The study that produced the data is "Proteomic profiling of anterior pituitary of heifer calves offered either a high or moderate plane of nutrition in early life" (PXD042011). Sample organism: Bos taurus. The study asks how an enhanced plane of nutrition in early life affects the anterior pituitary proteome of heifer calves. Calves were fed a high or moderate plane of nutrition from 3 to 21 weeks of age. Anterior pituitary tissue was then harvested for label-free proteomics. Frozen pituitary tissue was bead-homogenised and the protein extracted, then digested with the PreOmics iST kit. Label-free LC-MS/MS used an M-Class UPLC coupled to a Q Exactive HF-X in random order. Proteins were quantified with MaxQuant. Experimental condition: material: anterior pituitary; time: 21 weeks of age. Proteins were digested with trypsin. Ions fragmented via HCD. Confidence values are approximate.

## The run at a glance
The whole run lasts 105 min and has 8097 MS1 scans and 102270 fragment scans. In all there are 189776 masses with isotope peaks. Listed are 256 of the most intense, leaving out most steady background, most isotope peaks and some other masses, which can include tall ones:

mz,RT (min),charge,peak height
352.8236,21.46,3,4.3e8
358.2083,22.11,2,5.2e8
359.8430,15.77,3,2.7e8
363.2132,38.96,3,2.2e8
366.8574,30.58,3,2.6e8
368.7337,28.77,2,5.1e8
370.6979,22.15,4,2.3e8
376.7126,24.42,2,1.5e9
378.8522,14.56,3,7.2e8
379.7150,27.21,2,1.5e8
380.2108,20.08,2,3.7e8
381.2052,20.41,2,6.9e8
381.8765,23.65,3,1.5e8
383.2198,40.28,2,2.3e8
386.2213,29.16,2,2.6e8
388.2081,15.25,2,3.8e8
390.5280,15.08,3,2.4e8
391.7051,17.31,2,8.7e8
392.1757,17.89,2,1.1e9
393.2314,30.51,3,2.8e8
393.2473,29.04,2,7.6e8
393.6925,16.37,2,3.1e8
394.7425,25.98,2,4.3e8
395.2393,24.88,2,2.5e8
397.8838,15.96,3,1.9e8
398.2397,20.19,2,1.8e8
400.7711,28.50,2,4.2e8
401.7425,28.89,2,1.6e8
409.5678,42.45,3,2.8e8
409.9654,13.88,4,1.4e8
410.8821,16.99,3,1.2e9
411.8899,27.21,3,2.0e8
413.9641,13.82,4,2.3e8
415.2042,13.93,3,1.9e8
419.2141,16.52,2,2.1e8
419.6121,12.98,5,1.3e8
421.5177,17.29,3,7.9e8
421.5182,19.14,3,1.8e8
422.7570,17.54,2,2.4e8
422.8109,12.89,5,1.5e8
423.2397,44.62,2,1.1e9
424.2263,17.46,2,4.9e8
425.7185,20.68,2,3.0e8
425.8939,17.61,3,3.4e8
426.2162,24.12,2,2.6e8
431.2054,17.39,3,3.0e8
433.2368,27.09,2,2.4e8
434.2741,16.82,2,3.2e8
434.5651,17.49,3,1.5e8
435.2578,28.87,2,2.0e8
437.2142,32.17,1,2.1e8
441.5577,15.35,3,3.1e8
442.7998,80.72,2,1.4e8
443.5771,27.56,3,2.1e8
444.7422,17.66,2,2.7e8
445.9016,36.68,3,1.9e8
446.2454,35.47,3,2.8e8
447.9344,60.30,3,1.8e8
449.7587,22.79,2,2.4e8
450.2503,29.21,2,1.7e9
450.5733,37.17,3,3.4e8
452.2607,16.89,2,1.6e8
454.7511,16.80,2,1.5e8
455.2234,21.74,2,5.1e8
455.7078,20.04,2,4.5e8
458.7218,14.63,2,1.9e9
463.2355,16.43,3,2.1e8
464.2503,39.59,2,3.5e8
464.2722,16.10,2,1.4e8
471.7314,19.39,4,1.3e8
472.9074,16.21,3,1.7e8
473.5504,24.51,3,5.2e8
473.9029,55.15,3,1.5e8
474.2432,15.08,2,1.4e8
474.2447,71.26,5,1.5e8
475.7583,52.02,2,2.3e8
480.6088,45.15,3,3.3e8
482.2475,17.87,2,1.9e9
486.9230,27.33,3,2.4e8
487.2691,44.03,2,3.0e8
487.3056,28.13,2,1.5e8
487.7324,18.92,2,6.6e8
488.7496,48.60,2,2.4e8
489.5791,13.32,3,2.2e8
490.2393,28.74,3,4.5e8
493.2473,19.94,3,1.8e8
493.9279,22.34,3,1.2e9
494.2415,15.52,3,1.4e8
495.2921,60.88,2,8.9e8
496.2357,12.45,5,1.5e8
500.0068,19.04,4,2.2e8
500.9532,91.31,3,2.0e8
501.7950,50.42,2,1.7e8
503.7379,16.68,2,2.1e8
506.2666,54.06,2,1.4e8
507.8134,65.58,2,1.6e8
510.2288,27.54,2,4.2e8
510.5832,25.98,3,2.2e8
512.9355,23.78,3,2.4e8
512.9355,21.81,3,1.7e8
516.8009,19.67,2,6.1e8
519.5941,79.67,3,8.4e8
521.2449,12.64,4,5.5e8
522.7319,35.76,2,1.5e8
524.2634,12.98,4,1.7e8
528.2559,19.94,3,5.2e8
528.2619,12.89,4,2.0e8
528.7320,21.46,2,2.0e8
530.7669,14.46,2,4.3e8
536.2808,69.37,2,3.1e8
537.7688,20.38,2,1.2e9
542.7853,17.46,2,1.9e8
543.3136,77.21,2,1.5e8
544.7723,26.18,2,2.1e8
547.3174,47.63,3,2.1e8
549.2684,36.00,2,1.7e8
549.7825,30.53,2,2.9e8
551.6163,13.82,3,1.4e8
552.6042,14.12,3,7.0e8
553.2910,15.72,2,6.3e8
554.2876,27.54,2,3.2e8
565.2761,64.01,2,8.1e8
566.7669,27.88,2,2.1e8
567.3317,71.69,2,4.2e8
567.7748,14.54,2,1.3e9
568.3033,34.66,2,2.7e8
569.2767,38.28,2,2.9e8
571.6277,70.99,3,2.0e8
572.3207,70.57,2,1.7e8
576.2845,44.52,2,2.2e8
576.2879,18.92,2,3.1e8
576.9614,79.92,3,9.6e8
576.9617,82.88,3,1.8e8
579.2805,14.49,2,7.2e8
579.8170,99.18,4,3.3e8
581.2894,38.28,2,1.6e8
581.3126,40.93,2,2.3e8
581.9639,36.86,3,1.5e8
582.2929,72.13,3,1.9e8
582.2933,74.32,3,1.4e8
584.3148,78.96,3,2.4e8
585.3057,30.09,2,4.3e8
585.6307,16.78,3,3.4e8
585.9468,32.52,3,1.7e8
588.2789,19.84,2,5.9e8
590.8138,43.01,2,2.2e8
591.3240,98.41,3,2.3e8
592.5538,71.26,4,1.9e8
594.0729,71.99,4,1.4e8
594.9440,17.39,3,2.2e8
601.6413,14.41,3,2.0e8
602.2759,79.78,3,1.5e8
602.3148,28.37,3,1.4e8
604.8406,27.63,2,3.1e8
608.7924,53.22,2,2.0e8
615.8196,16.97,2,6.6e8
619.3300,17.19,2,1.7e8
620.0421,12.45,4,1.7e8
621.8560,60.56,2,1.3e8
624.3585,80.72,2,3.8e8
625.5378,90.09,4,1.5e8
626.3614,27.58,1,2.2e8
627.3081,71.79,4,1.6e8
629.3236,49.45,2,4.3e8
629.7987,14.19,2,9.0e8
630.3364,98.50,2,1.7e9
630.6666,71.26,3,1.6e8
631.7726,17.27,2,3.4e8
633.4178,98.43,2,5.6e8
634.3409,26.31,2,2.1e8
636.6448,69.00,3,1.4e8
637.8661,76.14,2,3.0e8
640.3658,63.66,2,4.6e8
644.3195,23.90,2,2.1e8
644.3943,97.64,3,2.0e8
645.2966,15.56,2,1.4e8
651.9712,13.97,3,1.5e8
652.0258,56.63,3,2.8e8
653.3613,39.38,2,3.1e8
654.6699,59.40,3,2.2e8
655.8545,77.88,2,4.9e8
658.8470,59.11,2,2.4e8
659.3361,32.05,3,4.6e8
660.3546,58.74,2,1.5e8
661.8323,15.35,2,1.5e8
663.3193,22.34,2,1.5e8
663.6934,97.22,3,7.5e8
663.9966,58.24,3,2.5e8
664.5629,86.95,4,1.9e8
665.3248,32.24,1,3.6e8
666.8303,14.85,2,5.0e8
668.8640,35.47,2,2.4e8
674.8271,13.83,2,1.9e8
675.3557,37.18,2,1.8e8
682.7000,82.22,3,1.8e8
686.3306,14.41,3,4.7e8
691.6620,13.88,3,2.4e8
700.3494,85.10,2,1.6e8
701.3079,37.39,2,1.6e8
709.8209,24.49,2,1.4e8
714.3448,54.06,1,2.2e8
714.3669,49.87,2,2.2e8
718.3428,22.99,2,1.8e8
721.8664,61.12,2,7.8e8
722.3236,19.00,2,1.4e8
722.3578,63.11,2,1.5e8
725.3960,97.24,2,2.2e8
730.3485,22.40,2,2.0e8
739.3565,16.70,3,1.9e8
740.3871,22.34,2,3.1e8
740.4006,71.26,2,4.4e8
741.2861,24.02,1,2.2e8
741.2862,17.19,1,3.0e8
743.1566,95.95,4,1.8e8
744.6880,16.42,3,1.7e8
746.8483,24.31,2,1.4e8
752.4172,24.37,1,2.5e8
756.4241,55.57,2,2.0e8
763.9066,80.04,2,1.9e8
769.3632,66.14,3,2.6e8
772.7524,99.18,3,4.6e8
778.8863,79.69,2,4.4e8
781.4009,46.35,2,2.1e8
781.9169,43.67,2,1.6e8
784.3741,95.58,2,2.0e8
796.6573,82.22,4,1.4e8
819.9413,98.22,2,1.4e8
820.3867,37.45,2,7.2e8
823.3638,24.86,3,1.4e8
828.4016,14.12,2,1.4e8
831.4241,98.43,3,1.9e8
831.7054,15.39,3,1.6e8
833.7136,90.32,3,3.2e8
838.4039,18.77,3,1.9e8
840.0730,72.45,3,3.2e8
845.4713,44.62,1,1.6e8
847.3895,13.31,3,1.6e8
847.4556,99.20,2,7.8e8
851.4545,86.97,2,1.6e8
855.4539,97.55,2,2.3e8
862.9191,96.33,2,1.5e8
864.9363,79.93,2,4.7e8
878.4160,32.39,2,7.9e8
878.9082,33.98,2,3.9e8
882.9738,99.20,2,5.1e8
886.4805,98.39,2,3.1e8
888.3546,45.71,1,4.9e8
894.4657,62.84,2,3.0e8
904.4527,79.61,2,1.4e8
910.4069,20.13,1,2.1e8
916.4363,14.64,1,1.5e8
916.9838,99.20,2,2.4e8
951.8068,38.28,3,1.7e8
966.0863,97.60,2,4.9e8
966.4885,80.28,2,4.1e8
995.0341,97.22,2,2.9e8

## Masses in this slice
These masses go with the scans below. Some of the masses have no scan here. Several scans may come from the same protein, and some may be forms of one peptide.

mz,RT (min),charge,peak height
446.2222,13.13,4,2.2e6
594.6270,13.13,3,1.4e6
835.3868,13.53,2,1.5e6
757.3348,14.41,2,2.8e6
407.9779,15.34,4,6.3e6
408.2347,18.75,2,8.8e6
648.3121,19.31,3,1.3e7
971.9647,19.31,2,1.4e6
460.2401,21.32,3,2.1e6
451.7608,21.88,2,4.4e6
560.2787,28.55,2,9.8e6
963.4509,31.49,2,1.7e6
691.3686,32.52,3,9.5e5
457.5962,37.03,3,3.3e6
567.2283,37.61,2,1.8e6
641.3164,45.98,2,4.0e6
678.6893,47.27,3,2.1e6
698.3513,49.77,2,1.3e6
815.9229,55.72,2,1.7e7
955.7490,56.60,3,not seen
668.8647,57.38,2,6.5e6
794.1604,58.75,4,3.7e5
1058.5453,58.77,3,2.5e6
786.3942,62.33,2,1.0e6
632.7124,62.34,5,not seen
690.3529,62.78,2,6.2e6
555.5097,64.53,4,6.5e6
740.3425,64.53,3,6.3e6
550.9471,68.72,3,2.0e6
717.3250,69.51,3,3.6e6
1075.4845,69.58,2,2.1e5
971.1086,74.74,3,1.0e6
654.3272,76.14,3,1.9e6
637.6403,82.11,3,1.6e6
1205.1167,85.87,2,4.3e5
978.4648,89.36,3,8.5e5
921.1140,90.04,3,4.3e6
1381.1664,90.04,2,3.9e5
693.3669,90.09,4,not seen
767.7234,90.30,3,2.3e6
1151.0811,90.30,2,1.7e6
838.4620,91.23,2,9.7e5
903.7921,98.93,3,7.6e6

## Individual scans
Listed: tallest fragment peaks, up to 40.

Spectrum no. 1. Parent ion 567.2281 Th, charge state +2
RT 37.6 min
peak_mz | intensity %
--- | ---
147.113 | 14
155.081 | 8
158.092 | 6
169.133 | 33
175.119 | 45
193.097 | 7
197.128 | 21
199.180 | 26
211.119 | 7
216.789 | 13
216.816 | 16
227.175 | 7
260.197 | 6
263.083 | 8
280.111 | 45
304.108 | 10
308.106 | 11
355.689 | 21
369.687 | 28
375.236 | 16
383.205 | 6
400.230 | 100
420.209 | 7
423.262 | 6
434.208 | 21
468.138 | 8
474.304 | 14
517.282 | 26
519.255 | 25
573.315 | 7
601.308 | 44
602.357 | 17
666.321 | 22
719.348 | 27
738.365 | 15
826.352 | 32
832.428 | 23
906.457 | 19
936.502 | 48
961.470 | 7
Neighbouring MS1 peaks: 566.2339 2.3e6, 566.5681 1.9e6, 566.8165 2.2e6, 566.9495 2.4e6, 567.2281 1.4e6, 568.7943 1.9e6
What each peak is: 175.119 [y1]; 519.255 [y5]; 666.321 [y6]; 826.352 [y7]; 308.106 [b2]; 468.138 [b3]; 158.092 [y1-17]; 280.111 [a2]
ID: C(+57.02)FC(+57.02)FGATDR
Confidence: 98%
Probably co-isolated: ARFPEHELGFDPQR/3 at m/z 566.95, with 400.230 [y3]; 601.308 [b5]; 719.348 [y6]; 738.365 [b6]; 832.428 [y7]; 961.470 [y8]

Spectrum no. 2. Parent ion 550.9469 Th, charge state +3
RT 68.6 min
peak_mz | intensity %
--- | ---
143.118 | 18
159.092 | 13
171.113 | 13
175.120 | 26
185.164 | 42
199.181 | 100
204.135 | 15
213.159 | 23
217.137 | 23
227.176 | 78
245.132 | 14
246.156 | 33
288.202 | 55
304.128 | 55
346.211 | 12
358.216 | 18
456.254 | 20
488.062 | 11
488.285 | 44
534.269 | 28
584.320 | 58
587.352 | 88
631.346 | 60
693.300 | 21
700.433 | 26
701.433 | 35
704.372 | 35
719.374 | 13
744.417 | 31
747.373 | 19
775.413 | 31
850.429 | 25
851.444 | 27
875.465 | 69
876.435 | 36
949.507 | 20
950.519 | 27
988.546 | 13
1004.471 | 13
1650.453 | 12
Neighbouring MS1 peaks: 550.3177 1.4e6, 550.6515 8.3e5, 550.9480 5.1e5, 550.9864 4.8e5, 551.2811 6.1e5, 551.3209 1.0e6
What each peak is: 175.120 [y1]; 288.202 [y2]; 534.269 [y4]; 704.372 [y6]; 775.413 [y7]; 456.254 [b4]; 584.320 [b5]; 747.373 [b6]; 876.435 [b7]; 1004.471 [b9]
ID: DRLAQYEAGLMDLR
Confidence: 99%

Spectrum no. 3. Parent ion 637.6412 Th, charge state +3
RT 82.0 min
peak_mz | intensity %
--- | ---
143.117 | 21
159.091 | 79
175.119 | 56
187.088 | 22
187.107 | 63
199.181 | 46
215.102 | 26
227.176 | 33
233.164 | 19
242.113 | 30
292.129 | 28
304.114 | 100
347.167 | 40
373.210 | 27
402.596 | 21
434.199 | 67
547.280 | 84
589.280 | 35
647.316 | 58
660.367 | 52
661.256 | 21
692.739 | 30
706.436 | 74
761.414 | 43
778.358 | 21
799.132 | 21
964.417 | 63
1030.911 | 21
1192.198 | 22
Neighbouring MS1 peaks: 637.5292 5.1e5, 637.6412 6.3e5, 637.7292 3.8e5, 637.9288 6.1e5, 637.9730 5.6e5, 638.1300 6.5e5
What each peak is: 175.119 [y1]; 347.167 [y3]; 434.199 [y4]; 547.280 [y5]; 660.367 [y6]; 761.414 [y7]; 647.316 [b5]; 778.358 [b6]; 964.417 [b8]; 187.107 [int VD-28]; 199.181 [int LL-28]; 215.102 [int VD]; 227.176 [int LL]; 159.091 [immonium W]
ID: REFVDMEGWTLLSGDR
Confidence: 99%

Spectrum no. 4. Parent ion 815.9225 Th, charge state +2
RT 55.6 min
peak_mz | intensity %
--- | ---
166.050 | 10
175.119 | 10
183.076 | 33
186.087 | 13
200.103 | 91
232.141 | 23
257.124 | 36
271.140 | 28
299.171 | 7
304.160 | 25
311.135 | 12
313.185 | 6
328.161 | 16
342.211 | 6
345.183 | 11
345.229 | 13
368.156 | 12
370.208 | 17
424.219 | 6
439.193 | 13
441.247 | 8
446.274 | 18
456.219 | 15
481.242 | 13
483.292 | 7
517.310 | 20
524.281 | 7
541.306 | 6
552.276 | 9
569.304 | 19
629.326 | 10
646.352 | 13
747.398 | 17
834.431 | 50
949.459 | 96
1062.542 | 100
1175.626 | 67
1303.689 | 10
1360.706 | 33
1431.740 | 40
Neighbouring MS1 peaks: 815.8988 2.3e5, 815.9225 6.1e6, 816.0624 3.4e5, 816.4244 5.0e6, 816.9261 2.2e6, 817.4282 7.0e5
What each peak is: 175.119 [y1]; 232.141 [y2]; 446.274 [y4]; 517.310 [y5]; 646.352 [y6]; 747.398 [y7]; 834.431 [y8]; 949.459 [y9]; 1062.542 [y10]; 1175.626 [y11]; 1303.689 [y12]; 1360.706 [y13]; 1431.740 [y14]; 200.103 [b2]; 271.140 [b3]; 328.161 [b4]; 456.219 [b5]; 569.304 [b6]; 629.326 [y6-17]; 183.076 [b2-17]; 311.135 [b4-17]; 439.193 [b5-17]; 552.276 [b6-17]; 541.306 [a6]; 186.087 [int GQ]; 257.124 [int QAG]; 299.171 [int GQL]; 370.208 [int AGQL]
ID: AQAGQLLDSTEATLGR
Confidence: 99%

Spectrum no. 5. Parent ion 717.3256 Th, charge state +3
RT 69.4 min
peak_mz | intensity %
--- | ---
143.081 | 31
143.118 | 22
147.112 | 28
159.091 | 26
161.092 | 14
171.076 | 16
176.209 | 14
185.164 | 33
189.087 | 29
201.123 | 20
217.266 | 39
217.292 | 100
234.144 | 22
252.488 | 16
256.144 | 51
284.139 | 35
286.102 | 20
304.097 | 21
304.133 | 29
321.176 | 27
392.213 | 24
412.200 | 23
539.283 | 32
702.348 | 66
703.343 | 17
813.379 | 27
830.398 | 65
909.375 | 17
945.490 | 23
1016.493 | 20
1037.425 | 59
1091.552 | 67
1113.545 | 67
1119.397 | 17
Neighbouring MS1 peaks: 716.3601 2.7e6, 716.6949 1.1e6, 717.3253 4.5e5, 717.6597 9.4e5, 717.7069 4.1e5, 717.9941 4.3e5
What each peak is: 147.112 [y1]; 234.144 [y2]; 321.176 [y3]; 161.092 [y3^2+]; 392.213 [y4]; 539.283 [y5]; 702.348 [y6]; 830.398 [y7]; 1016.493 [y8]; 1113.545 [y9]; 189.087 [b2]; 909.375 [b8]; 1037.425 [b9]; 813.379 [y7-17]; 171.076 [b2-18]; 286.102 [b3-18]; 256.144 [int PW-28]; 284.139 [int PW]; 412.200 [int QPW]; 159.091 [immonium W]
ID: STDFGHTYQPWQYFASSK
Confidence: 99%

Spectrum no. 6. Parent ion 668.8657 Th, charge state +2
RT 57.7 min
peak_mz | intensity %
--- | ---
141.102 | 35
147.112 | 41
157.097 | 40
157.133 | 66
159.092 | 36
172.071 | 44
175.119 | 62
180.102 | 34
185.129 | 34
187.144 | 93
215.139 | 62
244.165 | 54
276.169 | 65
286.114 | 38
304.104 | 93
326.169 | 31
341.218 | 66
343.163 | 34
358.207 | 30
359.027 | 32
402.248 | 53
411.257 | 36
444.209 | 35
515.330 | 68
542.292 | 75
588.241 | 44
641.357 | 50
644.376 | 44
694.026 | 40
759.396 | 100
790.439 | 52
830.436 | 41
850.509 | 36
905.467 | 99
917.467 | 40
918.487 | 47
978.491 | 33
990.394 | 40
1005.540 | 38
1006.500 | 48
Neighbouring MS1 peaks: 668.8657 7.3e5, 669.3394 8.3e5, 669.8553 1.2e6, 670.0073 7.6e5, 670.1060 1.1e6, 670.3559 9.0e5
What each peak is: 175.119 [y1]; 790.439 [y8]; 918.487 [y9]; 1005.540 [y10]; 185.129 [b2]; 358.207 [y3-17]; 157.133 [a2]
ID: ALFSQASSAVSLR
Confidence: 90%

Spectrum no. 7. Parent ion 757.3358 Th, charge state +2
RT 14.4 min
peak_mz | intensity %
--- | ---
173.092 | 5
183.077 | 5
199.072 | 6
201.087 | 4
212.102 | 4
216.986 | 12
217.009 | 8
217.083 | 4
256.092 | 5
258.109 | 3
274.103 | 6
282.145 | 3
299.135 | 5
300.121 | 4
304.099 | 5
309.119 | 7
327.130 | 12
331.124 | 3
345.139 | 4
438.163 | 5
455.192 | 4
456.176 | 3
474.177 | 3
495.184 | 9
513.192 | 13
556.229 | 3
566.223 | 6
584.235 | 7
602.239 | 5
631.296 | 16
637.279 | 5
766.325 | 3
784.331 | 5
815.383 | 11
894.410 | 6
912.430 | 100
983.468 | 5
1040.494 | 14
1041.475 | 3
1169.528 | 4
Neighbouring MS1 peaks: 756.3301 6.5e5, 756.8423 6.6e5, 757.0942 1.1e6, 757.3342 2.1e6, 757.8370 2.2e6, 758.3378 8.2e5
What each peak is: 631.296 [y5]; 815.383 [y7]; 912.430 [y8]; 983.468 [y9]; 1040.494 [y10]; 1169.528 [y11]; 201.087 [b2]; 258.109 [b3]; 345.139 [b4]; 474.177 [b5]; 602.239 [b7]; 894.410 [y8-18]; 183.077 [b2-18]; 327.130 [b4-18]; 456.176 [b5-18]; 513.192 [b6-18]; 584.235 [b7-18]; 173.092 [a2]; 199.072 [int SE-18]; 217.083 [int SE]; 256.092 [int GSE-18]; 274.103 [int GSE]; 282.145 [int APP(+15.99)]; 331.124 [int GSEG]; 637.279 [int PP(+15.99)APEE]
ID: EAGSEGAPP(+15.99)APEEEK
Confidence: 70%

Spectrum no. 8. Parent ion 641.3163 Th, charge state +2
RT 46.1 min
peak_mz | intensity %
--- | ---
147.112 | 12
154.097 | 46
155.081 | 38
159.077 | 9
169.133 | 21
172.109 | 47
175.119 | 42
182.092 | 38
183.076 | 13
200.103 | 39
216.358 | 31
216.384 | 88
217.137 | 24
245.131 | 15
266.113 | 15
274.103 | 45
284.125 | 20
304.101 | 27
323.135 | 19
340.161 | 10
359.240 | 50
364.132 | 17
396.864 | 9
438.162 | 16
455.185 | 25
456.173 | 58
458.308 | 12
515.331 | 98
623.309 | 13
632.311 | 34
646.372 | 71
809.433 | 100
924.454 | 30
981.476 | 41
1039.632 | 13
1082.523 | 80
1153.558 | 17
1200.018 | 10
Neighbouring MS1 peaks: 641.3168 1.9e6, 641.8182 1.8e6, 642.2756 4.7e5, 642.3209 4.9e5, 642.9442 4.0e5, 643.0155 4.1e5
What each peak is: 175.119 [y1]; 359.240 [y3]; 458.308 [y4]; 515.331 [y5]; 646.372 [y6]; 809.433 [y7]; 924.454 [y8]; 981.476 [y9]; 1082.523 [y10]; 1153.558 [y11]; 200.103 [b2]; 182.092 [b2-18]; 183.076 [b2-17]; 284.125 [b3-17]; 340.161 [b4-18]; 455.185 [b5-18]; 456.173 [b5-17]; 172.109 [a2]; 632.311 [parent-18^2+]; 159.077 [int TG]; 274.103 [int TGD]
ID: QATGDYMGVALR
Confidence: 99%

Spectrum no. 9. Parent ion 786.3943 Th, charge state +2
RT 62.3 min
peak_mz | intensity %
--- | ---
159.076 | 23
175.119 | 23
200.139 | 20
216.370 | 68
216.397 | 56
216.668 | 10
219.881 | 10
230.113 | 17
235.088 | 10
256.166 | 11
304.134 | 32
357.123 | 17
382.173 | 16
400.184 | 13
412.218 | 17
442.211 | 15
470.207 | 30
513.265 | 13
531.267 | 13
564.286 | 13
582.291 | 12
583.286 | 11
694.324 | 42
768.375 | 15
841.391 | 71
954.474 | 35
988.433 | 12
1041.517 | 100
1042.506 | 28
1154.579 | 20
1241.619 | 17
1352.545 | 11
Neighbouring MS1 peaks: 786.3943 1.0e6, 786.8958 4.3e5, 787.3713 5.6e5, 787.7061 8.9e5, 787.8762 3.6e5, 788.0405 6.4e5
What each peak is: 175.119 [y1]; 694.324 [y6]; 841.391 [y7]; 954.474 [y8]; 1154.579 [y10]; 1241.619 [y11]; 159.076 [b2]; 230.113 [b3]; 531.267 [b6]; 1041.517 [b10]; 400.184 [b5-18]; 513.265 [b6-18]
ID: SAATSLSLFYNNGAR
Confidence: 99%

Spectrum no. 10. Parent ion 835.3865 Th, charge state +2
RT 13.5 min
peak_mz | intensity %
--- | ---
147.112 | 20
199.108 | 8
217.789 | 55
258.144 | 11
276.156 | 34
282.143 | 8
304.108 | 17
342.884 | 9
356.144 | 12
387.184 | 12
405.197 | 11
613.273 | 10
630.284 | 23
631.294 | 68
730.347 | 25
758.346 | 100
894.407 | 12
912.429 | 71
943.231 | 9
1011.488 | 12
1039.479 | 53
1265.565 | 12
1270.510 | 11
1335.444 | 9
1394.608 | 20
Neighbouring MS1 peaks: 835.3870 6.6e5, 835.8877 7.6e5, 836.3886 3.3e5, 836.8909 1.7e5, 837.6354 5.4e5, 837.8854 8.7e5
What each peak is: 147.112 [y1]; 276.156 [y2]; 405.197 [y3]; 631.294 [y5]; 912.429 [y8]; 630.284 [b6]; 758.346 [b8]; 1039.479 [b11]; 1265.565 [b13]; 1394.608 [b14]; 258.144 [y2-18]; 387.184 [y3-18]; 613.273 [y5-18]; 894.407 [y8-18]; 730.347 [a8]; 1011.488 [a11]; 282.143 [int AP(+15.99)P]; 356.144 [int PEE]
ID: REAGSEGAP(+15.99)PAPEEEK
Confidence: 20%
Other candidates: REAGSEGAPP(+15.99)APEEEK (confidence 20%)

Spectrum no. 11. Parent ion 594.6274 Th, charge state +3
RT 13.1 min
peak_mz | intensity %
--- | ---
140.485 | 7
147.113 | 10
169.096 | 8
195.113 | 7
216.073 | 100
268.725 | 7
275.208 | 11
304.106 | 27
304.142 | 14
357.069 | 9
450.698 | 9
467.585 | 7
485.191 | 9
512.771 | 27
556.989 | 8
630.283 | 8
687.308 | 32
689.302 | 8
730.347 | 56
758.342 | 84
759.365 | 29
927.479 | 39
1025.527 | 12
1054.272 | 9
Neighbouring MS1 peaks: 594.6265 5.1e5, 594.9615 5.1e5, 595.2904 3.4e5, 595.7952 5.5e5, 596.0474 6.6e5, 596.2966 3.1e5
What each peak is: 147.113 [y1]; 275.208 [y2]; 927.479 [y8]; 512.771 [y9^2+]; 630.283 [b6]; 687.308 [b7]; 758.342 [b8]; 730.347 [a8]; 485.191 [int PEEE]
ID: REAGSEGAPPAPEEEKK
Confidence: 90%

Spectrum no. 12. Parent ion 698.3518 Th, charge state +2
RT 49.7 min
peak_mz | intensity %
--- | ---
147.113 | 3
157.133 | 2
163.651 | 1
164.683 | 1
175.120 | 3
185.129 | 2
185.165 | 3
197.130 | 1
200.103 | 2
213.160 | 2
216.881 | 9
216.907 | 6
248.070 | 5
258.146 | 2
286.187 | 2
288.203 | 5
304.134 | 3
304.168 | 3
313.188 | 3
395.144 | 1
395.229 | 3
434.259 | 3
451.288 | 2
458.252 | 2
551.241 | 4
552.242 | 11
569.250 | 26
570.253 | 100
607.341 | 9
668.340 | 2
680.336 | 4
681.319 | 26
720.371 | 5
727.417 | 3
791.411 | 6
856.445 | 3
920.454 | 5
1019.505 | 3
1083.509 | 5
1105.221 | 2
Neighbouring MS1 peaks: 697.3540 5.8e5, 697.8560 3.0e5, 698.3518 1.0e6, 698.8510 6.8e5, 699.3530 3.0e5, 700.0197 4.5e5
What each peak is: 175.120 [y1]; 288.203 [y2]; 720.371 [y6]; 791.411 [y7]; 920.454 [y8]; 1083.509 [y9]; 185.129 [b2]; 313.188 [b3]; 157.133 [a2]
ID: LAQYEAGLM(+15.99)DLR
Confidence: 90%

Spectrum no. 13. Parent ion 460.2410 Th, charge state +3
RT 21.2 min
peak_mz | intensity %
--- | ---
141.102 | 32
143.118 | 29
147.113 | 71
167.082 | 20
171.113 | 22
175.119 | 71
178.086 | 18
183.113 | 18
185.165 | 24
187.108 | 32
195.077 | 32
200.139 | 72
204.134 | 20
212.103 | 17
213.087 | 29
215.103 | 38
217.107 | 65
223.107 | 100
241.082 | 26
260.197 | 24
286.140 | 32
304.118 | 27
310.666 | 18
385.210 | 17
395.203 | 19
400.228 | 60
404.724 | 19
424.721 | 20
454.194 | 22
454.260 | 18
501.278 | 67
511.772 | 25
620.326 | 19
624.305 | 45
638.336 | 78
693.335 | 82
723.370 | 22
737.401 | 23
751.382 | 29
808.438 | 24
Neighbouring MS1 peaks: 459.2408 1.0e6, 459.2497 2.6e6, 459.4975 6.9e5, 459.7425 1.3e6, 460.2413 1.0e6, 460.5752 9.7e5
What each peak is: 175.119 [y1]; 400.228 [y3]; 501.278 [y4]; 638.336 [y5]; 737.401 [y6]; 808.438 [y7]; 404.724 [y7^2+]; 454.260 [y8^2+]; 511.772 [y9^2+]; 620.326 [y5-18]; 310.666 [y5-18^2+]; 241.082 [b2-17]; 454.194 [b4-18]; 624.305 [b6-18]; 723.370 [b7-18]; 286.140 [int DVA]; 385.210 [int VDVA]
ID: QEVDVAVHTPQR
Confidence: 99%

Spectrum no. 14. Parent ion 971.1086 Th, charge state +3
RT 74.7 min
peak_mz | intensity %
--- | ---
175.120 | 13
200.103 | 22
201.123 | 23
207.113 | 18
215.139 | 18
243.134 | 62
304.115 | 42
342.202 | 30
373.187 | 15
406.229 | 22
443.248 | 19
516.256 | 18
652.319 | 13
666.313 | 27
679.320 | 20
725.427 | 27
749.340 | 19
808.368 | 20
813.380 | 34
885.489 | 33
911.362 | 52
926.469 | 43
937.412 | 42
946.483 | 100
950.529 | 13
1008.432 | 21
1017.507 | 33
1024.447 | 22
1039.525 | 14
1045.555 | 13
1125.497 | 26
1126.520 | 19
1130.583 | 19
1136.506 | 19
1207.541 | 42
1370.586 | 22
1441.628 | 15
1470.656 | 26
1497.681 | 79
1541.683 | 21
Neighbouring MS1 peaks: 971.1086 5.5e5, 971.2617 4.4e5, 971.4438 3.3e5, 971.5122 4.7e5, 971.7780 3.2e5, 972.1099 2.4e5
What each peak is: 406.229 [y4]; 666.313 [y6]; 813.380 [y7]; 926.469 [y8]; 1470.656 [y13]; 516.256 [b4]; 679.320 [b5]; 808.368 [b6]; 937.412 [b7]; 1008.432 [b8]; 1136.506 [b9]; 1207.541 [b10]; 1370.586 [b11]; 1441.628 [b12]; 201.123 [y2-17]
ID: RMVEYEEAQAYADDNSLLFMETSAK
Confidence: 99%

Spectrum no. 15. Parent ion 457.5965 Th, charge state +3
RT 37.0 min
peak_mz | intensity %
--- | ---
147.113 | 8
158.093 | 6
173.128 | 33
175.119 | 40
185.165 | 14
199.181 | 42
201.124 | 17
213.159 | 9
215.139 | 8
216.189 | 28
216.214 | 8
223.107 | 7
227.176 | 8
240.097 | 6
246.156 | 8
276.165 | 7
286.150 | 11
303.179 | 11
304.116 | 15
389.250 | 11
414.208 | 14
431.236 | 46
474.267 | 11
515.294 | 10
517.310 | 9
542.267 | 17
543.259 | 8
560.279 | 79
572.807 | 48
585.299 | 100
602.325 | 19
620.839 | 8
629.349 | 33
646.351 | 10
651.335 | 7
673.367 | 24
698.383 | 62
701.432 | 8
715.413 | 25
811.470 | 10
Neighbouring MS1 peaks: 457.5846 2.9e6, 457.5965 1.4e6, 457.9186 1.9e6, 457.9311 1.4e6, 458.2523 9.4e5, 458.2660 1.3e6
What each peak is: 175.119 [y1]; 276.165 [y2]; 389.250 [y3]; 517.310 [y4]; 646.351 [y5]; 515.294 [y8^2+]; 572.807 [y9^2+]; 629.349 [y10^2+]; 227.176 [b2]; 158.093 [y1-17]; 620.839 [y10-17^2+]; 199.181 [a2]
ID: LLDRVQEQLTR
Confidence: 99%

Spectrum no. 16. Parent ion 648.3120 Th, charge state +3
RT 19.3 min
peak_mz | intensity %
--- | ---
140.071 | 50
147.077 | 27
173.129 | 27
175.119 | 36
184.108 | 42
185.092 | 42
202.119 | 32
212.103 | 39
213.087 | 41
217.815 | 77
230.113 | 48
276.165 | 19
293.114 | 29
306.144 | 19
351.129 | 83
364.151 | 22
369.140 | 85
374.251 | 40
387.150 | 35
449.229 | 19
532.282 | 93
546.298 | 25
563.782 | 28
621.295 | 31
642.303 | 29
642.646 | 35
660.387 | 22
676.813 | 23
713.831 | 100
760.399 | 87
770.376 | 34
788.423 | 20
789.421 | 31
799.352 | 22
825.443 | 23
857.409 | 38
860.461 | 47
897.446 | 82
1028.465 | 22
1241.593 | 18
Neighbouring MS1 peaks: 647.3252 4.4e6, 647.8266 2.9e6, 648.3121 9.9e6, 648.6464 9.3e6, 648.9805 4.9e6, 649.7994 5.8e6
What each peak is: 175.119 [y1]; 276.165 [y2]; 532.282 [y5]; 760.399 [y7]; 897.446 [y8]; 449.229 [y8^2+]; 563.782 [y10^2+]; 1241.593 [y11]; 621.295 [y11^2+]; 713.831 [y13^2+]; 770.376 [y14^2+]; 857.409 [y16^2+]; 230.113 [b2]; 676.813 [y12-17^2+]; 212.103 [b2-18]; 213.087 [b2-17]; 387.150 [b4-17]; 799.352 [b8-18]; 1028.465 [b10-18]; 202.119 [a2]; 642.303 [parent-18^3+]
ID: QTSSLGQDTQHLDGQATR
Confidence: 99%

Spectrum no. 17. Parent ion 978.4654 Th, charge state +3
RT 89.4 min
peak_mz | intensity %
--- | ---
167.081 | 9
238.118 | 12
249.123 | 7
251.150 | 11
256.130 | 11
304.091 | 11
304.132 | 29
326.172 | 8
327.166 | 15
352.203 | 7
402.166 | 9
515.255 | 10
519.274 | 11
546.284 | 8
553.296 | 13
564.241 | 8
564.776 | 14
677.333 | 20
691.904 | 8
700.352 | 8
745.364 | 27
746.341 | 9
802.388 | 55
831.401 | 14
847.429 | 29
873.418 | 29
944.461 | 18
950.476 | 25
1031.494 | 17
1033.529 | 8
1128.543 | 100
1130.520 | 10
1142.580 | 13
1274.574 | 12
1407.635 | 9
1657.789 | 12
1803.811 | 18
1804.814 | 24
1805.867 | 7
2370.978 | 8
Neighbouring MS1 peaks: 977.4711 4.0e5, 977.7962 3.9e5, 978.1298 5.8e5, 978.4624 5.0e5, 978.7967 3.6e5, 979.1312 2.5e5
What each peak is: 519.274 [y4]; 745.364 [y6]; 802.388 [y7]; 873.418 [y8]; 944.461 [y9]; 1031.494 [y10]; 1128.543 [y11]; 564.776 [y11^2+]; 1657.789 [y16]; 1274.574 [b11]; 1803.811 [b16]; 238.118 [int PSA-18]; 251.150 [int HL]; 256.130 [int PSA]; 326.172 [int PLD]; 327.166 [int PSAA]; 1804.814 [b16 iso1]
ID: SGDNC(+57.02)LLYTHLPLDGFPSAAGPEALC(+57.02)R with an M+2 precursor
Confidence: 90%

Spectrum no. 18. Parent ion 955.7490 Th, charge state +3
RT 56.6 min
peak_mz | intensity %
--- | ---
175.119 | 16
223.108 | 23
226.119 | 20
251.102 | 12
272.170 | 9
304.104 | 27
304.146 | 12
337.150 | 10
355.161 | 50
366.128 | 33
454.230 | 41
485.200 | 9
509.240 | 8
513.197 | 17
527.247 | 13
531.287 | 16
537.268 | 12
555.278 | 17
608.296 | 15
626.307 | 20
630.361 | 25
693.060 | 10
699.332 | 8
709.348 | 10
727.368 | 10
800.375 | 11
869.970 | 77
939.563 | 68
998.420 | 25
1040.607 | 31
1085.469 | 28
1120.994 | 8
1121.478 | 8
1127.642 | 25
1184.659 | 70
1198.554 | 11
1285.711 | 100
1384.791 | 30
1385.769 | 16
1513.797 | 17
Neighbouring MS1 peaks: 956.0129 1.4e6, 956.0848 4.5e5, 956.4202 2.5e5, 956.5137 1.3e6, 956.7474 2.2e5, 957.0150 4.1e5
What each peak is: 175.119 [y1]; 998.420 [y9]; 1085.469 [y10]; 1198.554 [y11]; 251.102 [b2]; 366.128 [b3]; 513.197 [b4]; 355.161 [y6-18^2+]; 223.108 [a2]; 485.200 [a4]
ID: SYDFISQC(+57.02)ATHGYHISPSSSSAFC(+57.02)R
Confidence: 90%
Probably co-isolated: ATPGAEVTGSTPLVVEQVR/2 at m/z 956.01, with 527.247 [b6]; 531.287 [y4]; 630.361 [y5]; 939.563 [y8]; 1040.607 [y9]; 1127.642 [y10]; 1184.659 [y11]; 1285.711 [y12]

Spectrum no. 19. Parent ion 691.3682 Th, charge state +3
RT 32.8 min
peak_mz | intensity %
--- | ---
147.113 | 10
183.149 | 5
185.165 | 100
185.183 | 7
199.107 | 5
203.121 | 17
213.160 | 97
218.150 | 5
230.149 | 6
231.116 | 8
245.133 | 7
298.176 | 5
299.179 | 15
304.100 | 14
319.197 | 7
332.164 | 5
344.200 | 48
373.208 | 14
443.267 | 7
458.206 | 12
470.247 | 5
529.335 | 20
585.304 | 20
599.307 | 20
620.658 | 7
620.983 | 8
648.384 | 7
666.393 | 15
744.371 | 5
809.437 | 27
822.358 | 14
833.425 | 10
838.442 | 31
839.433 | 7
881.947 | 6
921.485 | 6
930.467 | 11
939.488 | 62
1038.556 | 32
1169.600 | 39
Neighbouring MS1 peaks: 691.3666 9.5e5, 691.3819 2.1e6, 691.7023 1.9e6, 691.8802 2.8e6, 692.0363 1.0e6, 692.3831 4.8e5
What each peak is: 147.113 [y1]; 373.208 [y3]; 599.307 [y5]; 809.437 [y7]; 833.425 [y15^2+]; 881.947 [y16^2+]; 930.467 [y17^2+]; 213.160 [b2]; 185.165 [a2]; 230.149 [int TK]
ID: VIPPPGQTEDTKPIPEPEK
Confidence: 90%

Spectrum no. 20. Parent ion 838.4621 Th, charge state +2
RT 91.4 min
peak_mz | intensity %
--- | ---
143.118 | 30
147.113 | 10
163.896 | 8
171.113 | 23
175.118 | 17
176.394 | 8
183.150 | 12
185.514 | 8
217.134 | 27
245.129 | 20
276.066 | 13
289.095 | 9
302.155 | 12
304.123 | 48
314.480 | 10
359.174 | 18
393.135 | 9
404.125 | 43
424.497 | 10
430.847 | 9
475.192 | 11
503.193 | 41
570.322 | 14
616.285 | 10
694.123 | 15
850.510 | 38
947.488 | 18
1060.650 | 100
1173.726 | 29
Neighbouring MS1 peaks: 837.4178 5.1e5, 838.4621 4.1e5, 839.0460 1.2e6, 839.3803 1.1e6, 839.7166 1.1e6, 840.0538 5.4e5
What each peak is: 175.118 [y1]; 850.510 [y8]; 1060.650 [y10]; 1173.726 [y11]; 276.066 [b2]; 404.125 [b3]; 503.193 [b4]; 616.285 [b5]; 143.118 [int GL-28]; 171.113 [int GL]; 289.095 [int C(+57.02)Q]
ID: DC(+57.02)QVLPLPPGLPLTR
Confidence: 90%

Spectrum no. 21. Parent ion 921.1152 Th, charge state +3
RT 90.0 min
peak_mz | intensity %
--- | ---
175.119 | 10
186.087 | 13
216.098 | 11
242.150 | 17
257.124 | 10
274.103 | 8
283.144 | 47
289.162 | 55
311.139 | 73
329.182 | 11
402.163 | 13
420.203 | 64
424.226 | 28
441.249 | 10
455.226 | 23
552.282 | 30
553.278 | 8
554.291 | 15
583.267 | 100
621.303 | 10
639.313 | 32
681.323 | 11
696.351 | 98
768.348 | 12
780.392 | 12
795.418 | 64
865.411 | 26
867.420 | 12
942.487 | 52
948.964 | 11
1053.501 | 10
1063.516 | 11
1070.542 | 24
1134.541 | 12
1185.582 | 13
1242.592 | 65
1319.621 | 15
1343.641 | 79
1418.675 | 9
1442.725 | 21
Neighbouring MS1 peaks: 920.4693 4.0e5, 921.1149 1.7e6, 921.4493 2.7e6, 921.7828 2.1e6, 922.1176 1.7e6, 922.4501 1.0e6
What each peak is: 175.119 [y1]; 289.162 [y3]; 420.203 [y4]; 583.267 [y5]; 696.351 [y6]; 795.418 [y7]; 942.487 [y8]; 1070.542 [y9]; 1185.582 [y10]; 1242.592 [y11]; 1343.641 [y12]; 1442.725 [y13]; 948.964 [y18^2+]; 311.139 [b2]; 424.226 [b3]; 552.282 [b4]; 639.313 [b5]; 865.411 [b7]; 1063.516 [b9]; 1134.541 [b10]; 1319.621 [b12]; 621.303 [b5-18]; 283.144 [a2]; 186.087 [int GQ]; 216.098 [int QS]; 242.150 [int LQ]; 257.124 [int AGQ]; 274.103 [int TGD]; 329.182 [int LQS]; 402.163 [int TGDQ]; 455.226 [int PTAGQ]; 554.291 [int PTAGQV]
ID: FYLQSPEPTAGQVTGDQFVLYMGGR
Confidence: 99%

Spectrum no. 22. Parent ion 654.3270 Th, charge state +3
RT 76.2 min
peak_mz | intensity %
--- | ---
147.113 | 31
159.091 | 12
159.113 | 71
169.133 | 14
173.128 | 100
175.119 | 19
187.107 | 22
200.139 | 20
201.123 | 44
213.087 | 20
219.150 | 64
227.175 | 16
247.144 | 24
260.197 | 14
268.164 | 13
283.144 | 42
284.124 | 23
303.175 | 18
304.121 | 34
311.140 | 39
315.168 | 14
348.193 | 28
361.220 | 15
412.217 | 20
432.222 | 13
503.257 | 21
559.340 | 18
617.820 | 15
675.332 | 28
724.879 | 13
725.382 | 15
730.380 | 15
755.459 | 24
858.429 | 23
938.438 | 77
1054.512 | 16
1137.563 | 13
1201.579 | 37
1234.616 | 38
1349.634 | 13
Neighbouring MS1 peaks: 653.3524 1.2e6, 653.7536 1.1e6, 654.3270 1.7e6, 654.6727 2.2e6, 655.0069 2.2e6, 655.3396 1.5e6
What each peak is: 175.119 [y1]; 303.175 [y3]; 432.222 [y4]; 503.257 [y5]; 730.380 [y7]; 1137.563 [y10]; 1234.616 [y11]; 617.820 [y11^2+]; 858.429 [b17^2+]
ID: AGGGFSLHPPYFNLAEGAR
Confidence: 90%

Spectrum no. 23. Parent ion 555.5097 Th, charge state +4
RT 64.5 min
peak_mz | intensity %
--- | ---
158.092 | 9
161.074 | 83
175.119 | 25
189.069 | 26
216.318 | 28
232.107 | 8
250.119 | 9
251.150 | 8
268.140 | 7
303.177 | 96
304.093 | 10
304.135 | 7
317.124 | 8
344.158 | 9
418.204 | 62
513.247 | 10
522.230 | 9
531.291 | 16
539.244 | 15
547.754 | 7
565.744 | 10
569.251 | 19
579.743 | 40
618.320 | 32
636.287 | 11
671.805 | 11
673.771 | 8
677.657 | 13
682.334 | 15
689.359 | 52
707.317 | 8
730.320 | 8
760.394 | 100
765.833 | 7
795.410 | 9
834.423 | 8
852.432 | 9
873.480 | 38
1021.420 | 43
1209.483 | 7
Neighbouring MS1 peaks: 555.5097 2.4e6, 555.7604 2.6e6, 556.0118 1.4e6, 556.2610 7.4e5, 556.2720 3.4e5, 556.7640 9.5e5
What each peak is: 175.119 [y1]; 303.177 [y3]; 418.204 [y4]; 531.291 [y5]; 618.320 [y6]; 689.359 [y7]; 760.394 [y8]; 873.480 [y9]; 677.657 [y18^3+]; 189.069 [b2]; 304.093 [b3]; 1209.483 [b10]; 673.771 [b11^2+]; 730.320 [b12^2+]; 765.833 [b13^2+]; 158.092 [y1-17]; 161.074 [a2]; 251.150 [int HL]
ID: GMDQAREEYEHLAASLDGAR
Confidence: 99%

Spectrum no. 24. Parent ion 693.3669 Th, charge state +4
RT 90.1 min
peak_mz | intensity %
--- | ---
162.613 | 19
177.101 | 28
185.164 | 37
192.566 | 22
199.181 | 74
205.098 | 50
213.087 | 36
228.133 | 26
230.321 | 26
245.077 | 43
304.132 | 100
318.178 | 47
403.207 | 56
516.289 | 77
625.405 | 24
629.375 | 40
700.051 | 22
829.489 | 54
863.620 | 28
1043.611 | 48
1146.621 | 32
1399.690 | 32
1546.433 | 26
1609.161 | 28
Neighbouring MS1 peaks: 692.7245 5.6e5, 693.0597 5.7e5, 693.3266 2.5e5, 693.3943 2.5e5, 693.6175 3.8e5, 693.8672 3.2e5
What each peak is: 403.207 [y4]; 516.289 [y5]; 629.375 [y6]
ID: YAFLLHGYQPAHPTFAVEVLINGGR
Confidence: 60%

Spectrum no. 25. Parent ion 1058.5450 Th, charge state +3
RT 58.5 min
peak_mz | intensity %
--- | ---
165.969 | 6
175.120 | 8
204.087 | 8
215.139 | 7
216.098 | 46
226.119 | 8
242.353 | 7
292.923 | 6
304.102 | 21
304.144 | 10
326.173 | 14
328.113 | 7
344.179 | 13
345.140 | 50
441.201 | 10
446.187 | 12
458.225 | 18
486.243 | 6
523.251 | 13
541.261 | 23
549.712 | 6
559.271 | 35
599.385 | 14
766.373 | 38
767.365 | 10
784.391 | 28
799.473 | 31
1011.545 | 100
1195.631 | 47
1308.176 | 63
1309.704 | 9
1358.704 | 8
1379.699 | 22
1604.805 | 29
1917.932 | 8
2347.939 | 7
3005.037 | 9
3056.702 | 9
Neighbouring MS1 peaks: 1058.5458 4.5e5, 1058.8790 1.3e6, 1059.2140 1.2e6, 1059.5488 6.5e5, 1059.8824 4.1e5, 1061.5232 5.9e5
What each peak is: 175.120 [y1]; 599.385 [y5]; 799.473 [y7]; 1011.545 [y9]; 1195.631 [y23^2+]; 1308.176 [y26^2+]; 1358.704 [y27^2+]; 216.098 [b2]; 345.140 [b3]; 458.225 [b4]; 559.271 [b5]; 784.391 [b8]; 328.113 [b3-17]; 441.201 [b4-17]; 541.261 [b5-18]; 766.373 [b8-18]; 767.365 [b8-17]; 215.139 [int LT]; 226.119 [int PQ]; 326.173 [int ELT-18]; 344.179 [int ELT]
ID: SQELTPGAPPPGPQPRPPTAADPDAEPTLLR
Confidence: 90%

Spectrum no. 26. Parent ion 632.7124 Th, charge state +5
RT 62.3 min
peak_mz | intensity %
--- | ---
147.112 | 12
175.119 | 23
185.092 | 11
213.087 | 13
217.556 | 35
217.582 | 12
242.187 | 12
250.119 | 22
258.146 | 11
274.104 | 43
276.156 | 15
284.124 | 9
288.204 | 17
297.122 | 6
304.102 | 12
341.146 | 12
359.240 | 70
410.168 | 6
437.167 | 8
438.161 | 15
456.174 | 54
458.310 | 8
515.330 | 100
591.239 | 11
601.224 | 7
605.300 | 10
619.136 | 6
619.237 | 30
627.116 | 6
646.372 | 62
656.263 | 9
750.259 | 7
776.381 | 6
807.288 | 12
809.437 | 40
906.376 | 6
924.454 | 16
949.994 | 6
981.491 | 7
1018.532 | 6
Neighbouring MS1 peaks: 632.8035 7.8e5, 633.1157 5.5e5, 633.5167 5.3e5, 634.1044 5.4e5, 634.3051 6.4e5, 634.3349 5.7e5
Compared with scan 8, the neutral mass is about 1877.91 Da heavier. Shared peaks include scan 8's y1, y3, y4, y5, y6, y7, y8 and y9.
What each peak is: 175.119 [y1]; 288.204 [y2]; 359.240 [y3]; 458.310 [y4]; 515.330 [y5]; 646.372 [y6]; 809.437 [y7]; 924.454 [y8]; 981.491 [y9]; 258.146 [int VTG]; 274.104 [int TGD]; 437.167 [int TGDY]
ID: PTAGQVTGDQFVLYMGGRQATGDYMGVALR
Confidence: 90%

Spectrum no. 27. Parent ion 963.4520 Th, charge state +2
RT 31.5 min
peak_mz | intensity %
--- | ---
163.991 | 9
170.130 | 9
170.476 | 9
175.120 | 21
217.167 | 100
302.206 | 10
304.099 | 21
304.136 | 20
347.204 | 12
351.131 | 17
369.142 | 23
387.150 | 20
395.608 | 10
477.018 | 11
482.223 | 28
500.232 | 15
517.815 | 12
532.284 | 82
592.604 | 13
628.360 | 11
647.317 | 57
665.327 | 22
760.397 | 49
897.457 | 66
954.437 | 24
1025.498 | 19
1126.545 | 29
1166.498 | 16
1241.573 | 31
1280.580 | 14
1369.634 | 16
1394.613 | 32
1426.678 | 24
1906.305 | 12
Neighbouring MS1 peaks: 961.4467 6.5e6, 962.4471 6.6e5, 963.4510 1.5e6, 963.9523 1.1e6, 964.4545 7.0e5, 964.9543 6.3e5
Compared with scan 16, the neutral mass is about 17.02 Da lighter. Shared peaks include scan 16's y1, y5, y7, y8 and y11.
What each peak is: 175.120 [y1]; 347.204 [y3]; 532.284 [y5]; 647.317 [y6]; 760.397 [y7]; 897.457 [y8]; 1025.498 [y9]; 1126.545 [y10]; 1241.573 [y11]; 1369.634 [y12]; 1426.678 [y13]; 387.150 [b4]; 500.232 [b5]; 1166.498 [b11]; 1394.613 [b13]; 369.142 [b4-18]; 482.223 [b5-18]; 954.437 [parent-18^2+]
ID: (-17.03)-QTSSLGQDTQHLDGQATR
Confidence: 99%

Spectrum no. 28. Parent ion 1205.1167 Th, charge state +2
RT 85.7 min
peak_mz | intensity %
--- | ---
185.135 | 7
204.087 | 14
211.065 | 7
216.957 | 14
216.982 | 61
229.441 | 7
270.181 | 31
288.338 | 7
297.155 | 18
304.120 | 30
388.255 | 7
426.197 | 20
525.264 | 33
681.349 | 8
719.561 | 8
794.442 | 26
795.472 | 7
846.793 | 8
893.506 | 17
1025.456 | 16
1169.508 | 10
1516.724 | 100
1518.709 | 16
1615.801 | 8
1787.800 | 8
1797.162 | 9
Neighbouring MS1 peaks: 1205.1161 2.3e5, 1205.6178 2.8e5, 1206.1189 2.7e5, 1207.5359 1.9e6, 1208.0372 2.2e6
What each peak is: 1025.456 [y8]; 1516.724 [y13]; 1615.801 [y14]; 270.181 [b3]; 794.442 [b8]; 893.506 [b9]; 297.155 [int PAQ]; 426.197 [int PAQE]; 525.264 [int PAQEV]
ID: GVIVPAQEVPPPTVPMDYSWAR
Confidence: 60%

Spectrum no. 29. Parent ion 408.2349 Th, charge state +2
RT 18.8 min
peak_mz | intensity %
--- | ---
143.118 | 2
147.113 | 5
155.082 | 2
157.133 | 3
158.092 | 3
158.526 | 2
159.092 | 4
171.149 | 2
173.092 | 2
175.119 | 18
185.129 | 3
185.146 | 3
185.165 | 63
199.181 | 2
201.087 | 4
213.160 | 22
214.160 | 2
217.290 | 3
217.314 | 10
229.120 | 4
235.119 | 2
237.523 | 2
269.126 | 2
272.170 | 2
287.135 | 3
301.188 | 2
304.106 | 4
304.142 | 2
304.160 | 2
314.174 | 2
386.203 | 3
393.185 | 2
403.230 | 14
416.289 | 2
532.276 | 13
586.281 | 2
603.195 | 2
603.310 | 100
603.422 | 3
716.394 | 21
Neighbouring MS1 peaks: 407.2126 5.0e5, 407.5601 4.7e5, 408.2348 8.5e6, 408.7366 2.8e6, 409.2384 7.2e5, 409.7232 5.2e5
What each peak is: 175.119 [y1]; 304.160 [y2]; 403.230 [y3]; 532.276 [y4]; 603.310 [y5]; 716.394 [y6]; 213.160 [b2]; 158.092 [y1-17]; 287.135 [y2-17]; 386.203 [y3-17]; 586.281 [y5-17]; 185.165 [a2]; 157.133 [int LA-28]; 173.092 [int AE-28]; 185.129 [int LA]; 201.087 [int AE]; 229.120 [int EV]; 314.174 [int LAE]
ID: VLAEVER
Confidence: 99%

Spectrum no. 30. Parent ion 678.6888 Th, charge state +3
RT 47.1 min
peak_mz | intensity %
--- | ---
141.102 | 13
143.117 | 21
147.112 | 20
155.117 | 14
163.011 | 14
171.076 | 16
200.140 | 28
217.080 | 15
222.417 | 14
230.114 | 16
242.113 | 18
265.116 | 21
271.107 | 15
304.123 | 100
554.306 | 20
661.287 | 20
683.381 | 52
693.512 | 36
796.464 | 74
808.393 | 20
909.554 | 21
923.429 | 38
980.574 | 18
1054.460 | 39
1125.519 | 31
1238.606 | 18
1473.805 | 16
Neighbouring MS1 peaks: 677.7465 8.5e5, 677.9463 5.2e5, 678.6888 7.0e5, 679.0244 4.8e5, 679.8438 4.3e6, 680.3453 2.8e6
What each peak is: 147.112 [y1]; 808.393 [y7]; 923.429 [y8]; 1054.460 [y9]; 1125.519 [y10]; 1238.606 [y11]; 683.381 [b6]; 796.464 [b7]; 909.554 [b8]; 980.574 [b9]; 217.080 [int DT]
ID: VREVQALLAMDTDETSKK
Confidence: 90%

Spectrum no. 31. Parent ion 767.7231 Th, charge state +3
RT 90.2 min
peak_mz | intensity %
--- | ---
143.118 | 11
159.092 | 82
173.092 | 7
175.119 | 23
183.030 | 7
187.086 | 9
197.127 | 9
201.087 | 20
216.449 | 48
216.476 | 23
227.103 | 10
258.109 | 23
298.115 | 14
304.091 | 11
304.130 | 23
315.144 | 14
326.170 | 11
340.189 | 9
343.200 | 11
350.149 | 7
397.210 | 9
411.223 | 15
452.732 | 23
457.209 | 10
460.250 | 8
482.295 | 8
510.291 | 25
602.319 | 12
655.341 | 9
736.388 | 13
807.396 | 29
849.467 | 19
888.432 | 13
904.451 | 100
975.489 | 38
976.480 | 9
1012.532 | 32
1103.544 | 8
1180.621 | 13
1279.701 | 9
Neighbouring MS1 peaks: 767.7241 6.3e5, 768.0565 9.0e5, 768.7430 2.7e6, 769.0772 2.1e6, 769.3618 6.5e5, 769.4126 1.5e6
What each peak is: 175.119 [y1]; 460.250 [y4]; 807.396 [y7]; 904.451 [y8]; 452.732 [y8^2+]; 975.489 [y9]; 1103.544 [y10]; 197.127 [b2]; 326.170 [b3]; 397.210 [b4]; 510.291 [b5]; 736.388 [b7]; 849.467 [b8]; 1012.532 [b9]; 482.295 [a5]; 173.092 [int EA-28]; 201.087 [int EA]; 227.103 [int PE]; 315.144 [int WQ]; 340.189 [int IPE]; 350.149 [int YW]; 411.223 [int PEAI]; 159.092 [immonium W]
ID: VPEAIPELYWQAPPSYLGDR
Confidence: 99%

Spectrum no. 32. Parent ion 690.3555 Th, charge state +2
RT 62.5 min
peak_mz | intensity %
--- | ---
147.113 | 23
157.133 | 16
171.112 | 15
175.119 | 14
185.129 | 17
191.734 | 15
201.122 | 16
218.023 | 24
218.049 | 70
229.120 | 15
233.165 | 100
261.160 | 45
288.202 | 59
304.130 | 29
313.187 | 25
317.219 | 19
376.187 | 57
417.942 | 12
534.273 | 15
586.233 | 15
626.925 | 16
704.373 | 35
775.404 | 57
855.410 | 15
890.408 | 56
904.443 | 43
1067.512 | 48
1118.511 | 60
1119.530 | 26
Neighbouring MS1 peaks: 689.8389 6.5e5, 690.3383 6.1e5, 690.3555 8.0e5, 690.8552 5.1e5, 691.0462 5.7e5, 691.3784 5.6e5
Against scan 12, this peptide measures about 15.99 Da lighter. Shared peaks include scan 12's b2, b3, y1 and y2. Shifted by that mass: that scan's y6 to 704.373, y7 to 775.404, y8 to 904.443, y9 to 1067.512.
What each peak is: 175.119 [y1]; 288.202 [y2]; 534.273 [y4]; 704.373 [y6]; 775.404 [y7]; 904.443 [y8]; 1067.512 [y9]; 185.129 [b2]; 313.187 [b3]; 157.133 [a2]
ID: LAQYEAGLMDLR
Confidence: 99%

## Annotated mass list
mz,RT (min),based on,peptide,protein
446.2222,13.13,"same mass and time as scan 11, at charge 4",REAGSEGAPPAPEEEKK,HYOU1
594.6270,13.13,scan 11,REAGSEGAPPAPEEEKK,HYOU1
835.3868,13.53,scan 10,REAGSEGAP(+15.99)PAPEEEK (only a guess),"HYOU1, if the peptide is right"
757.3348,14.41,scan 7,EAGSEGAPP(+15.99)APEEEK (uncertain),"HYOU1, if the peptide is right"
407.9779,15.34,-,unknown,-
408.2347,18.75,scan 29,VLAEVER,LAMA5
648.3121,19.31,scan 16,QTSSLGQDTQHLDGQATR,LAMA5
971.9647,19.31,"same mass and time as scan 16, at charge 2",QTSSLGQDTQHLDGQATR,LAMA5
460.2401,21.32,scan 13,QEVDVAVHTPQR,LAMA5
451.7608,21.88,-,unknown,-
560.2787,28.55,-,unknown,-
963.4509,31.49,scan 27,(-17.03)-QTSSLGQDTQHLDGQATR,LAMA5
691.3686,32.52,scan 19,VIPPPGQTEDTKPIPEPEK,HYOU1
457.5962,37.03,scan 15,LLDRVQEQLTR,LAMA5
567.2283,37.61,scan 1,C(+57.02)FC(+57.02)FGATDR,LAMA5
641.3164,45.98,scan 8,QATGDYMGVALR,LAMA5
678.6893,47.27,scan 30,VREVQALLAMDTDETSKK,LAMA5
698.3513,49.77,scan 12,LAQYEAGLM(+15.99)DLR,LAMA5
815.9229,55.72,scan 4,AQAGQLLDSTEATLGR,LAMA5
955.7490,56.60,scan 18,SYDFISQC(+57.02)ATHGYHISPSSSSAFC(+57.02)R,LAMA5
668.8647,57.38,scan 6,ALFSQASSAVSLR,LAMA5
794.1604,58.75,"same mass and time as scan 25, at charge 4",SQELTPGAPPPGPQPRPPTAADPDAEPTLLR,LAMA5
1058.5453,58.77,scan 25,SQELTPGAPPPGPQPRPPTAADPDAEPTLLR,LAMA5
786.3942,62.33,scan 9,SAATSLSLFYNNGAR,LAMA5
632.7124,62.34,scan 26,PTAGQVTGDQFVLYMGGRQATGDYMGVALR,LAMA5
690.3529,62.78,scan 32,LAQYEAGLMDLR,LAMA5
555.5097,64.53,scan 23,GMDQAREEYEHLAASLDGAR,LAMA5
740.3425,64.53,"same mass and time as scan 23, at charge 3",GMDQAREEYEHLAASLDGAR,LAMA5
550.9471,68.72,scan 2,DRLAQYEAGLMDLR,LAMA5
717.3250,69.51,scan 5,STDFGHTYQPWQYFASSK,LAMA5
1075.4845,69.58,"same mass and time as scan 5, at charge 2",STDFGHTYQPWQYFASSK,LAMA5
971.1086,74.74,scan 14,RMVEYEEAQAYADDNSLLFMETSAK,RAB5B
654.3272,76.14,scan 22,AGGGFSLHPPYFNLAEGAR,LAMA5
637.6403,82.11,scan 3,REFVDMEGWTLLSGDR,LAMA5
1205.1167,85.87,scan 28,GVIVPAQEVPPPTVPMDYSWAR (uncertain),"ACLY, if the peptide is right"
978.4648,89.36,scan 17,SGDNC(+57.02)LLYTHLPLDGFPSAAGPEALC(+57.02)R with an M+2 precursor,LAMA5
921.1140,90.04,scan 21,FYLQSPEPTAGQVTGDQFVLYMGGR,LAMA5
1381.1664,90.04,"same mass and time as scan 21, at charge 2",FYLQSPEPTAGQVTGDQFVLYMGGR,LAMA5
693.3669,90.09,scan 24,YAFLLHGYQPAHPTFAVEVLINGGR (uncertain),"LAMA5, if the peptide is right"
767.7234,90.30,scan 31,VPEAIPELYWQAPPSYLGDR,LAMA5
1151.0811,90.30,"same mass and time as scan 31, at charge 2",VPEAIPELYWQAPPSYLGDR,LAMA5
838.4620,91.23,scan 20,DC(+57.02)QVLPLPPGLPLTR,LAMA5
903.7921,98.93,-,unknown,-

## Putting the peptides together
- Scans 1, 2, 3, 4, 5, 6, 8, 9, 12, 13, 15, 16, 17, 18, 20, 21, 22, 23, 25, 26, 27, 29, 30, 31 and 32: 23 peptides of Laminin subunit alpha-5 (LAMA5, A0A3Q1MA79). These scans cover residues 33-51, 169-186, 1035-1061, 1117-1128, 1231-1276, 1392-1431, 1623-1631, 1640-1655, 1675-1694, 1787-1799, 2230-2247, 2250-2265, 2306-2312, 2339-2349, 2363-2376, 2437-2456, 2602-2619 and 2755-2791 of its 3686 residues. Scan 24 may belong here too.
- Scans 11 and 19: 2 peptides of Hypoxia up-regulated protein 1 (HYOU1, A0A3Q1MJM1). These scans cover residues 717-733 and 988-1006 of its 1049 residues. Scans 7 and 10 may belong here too.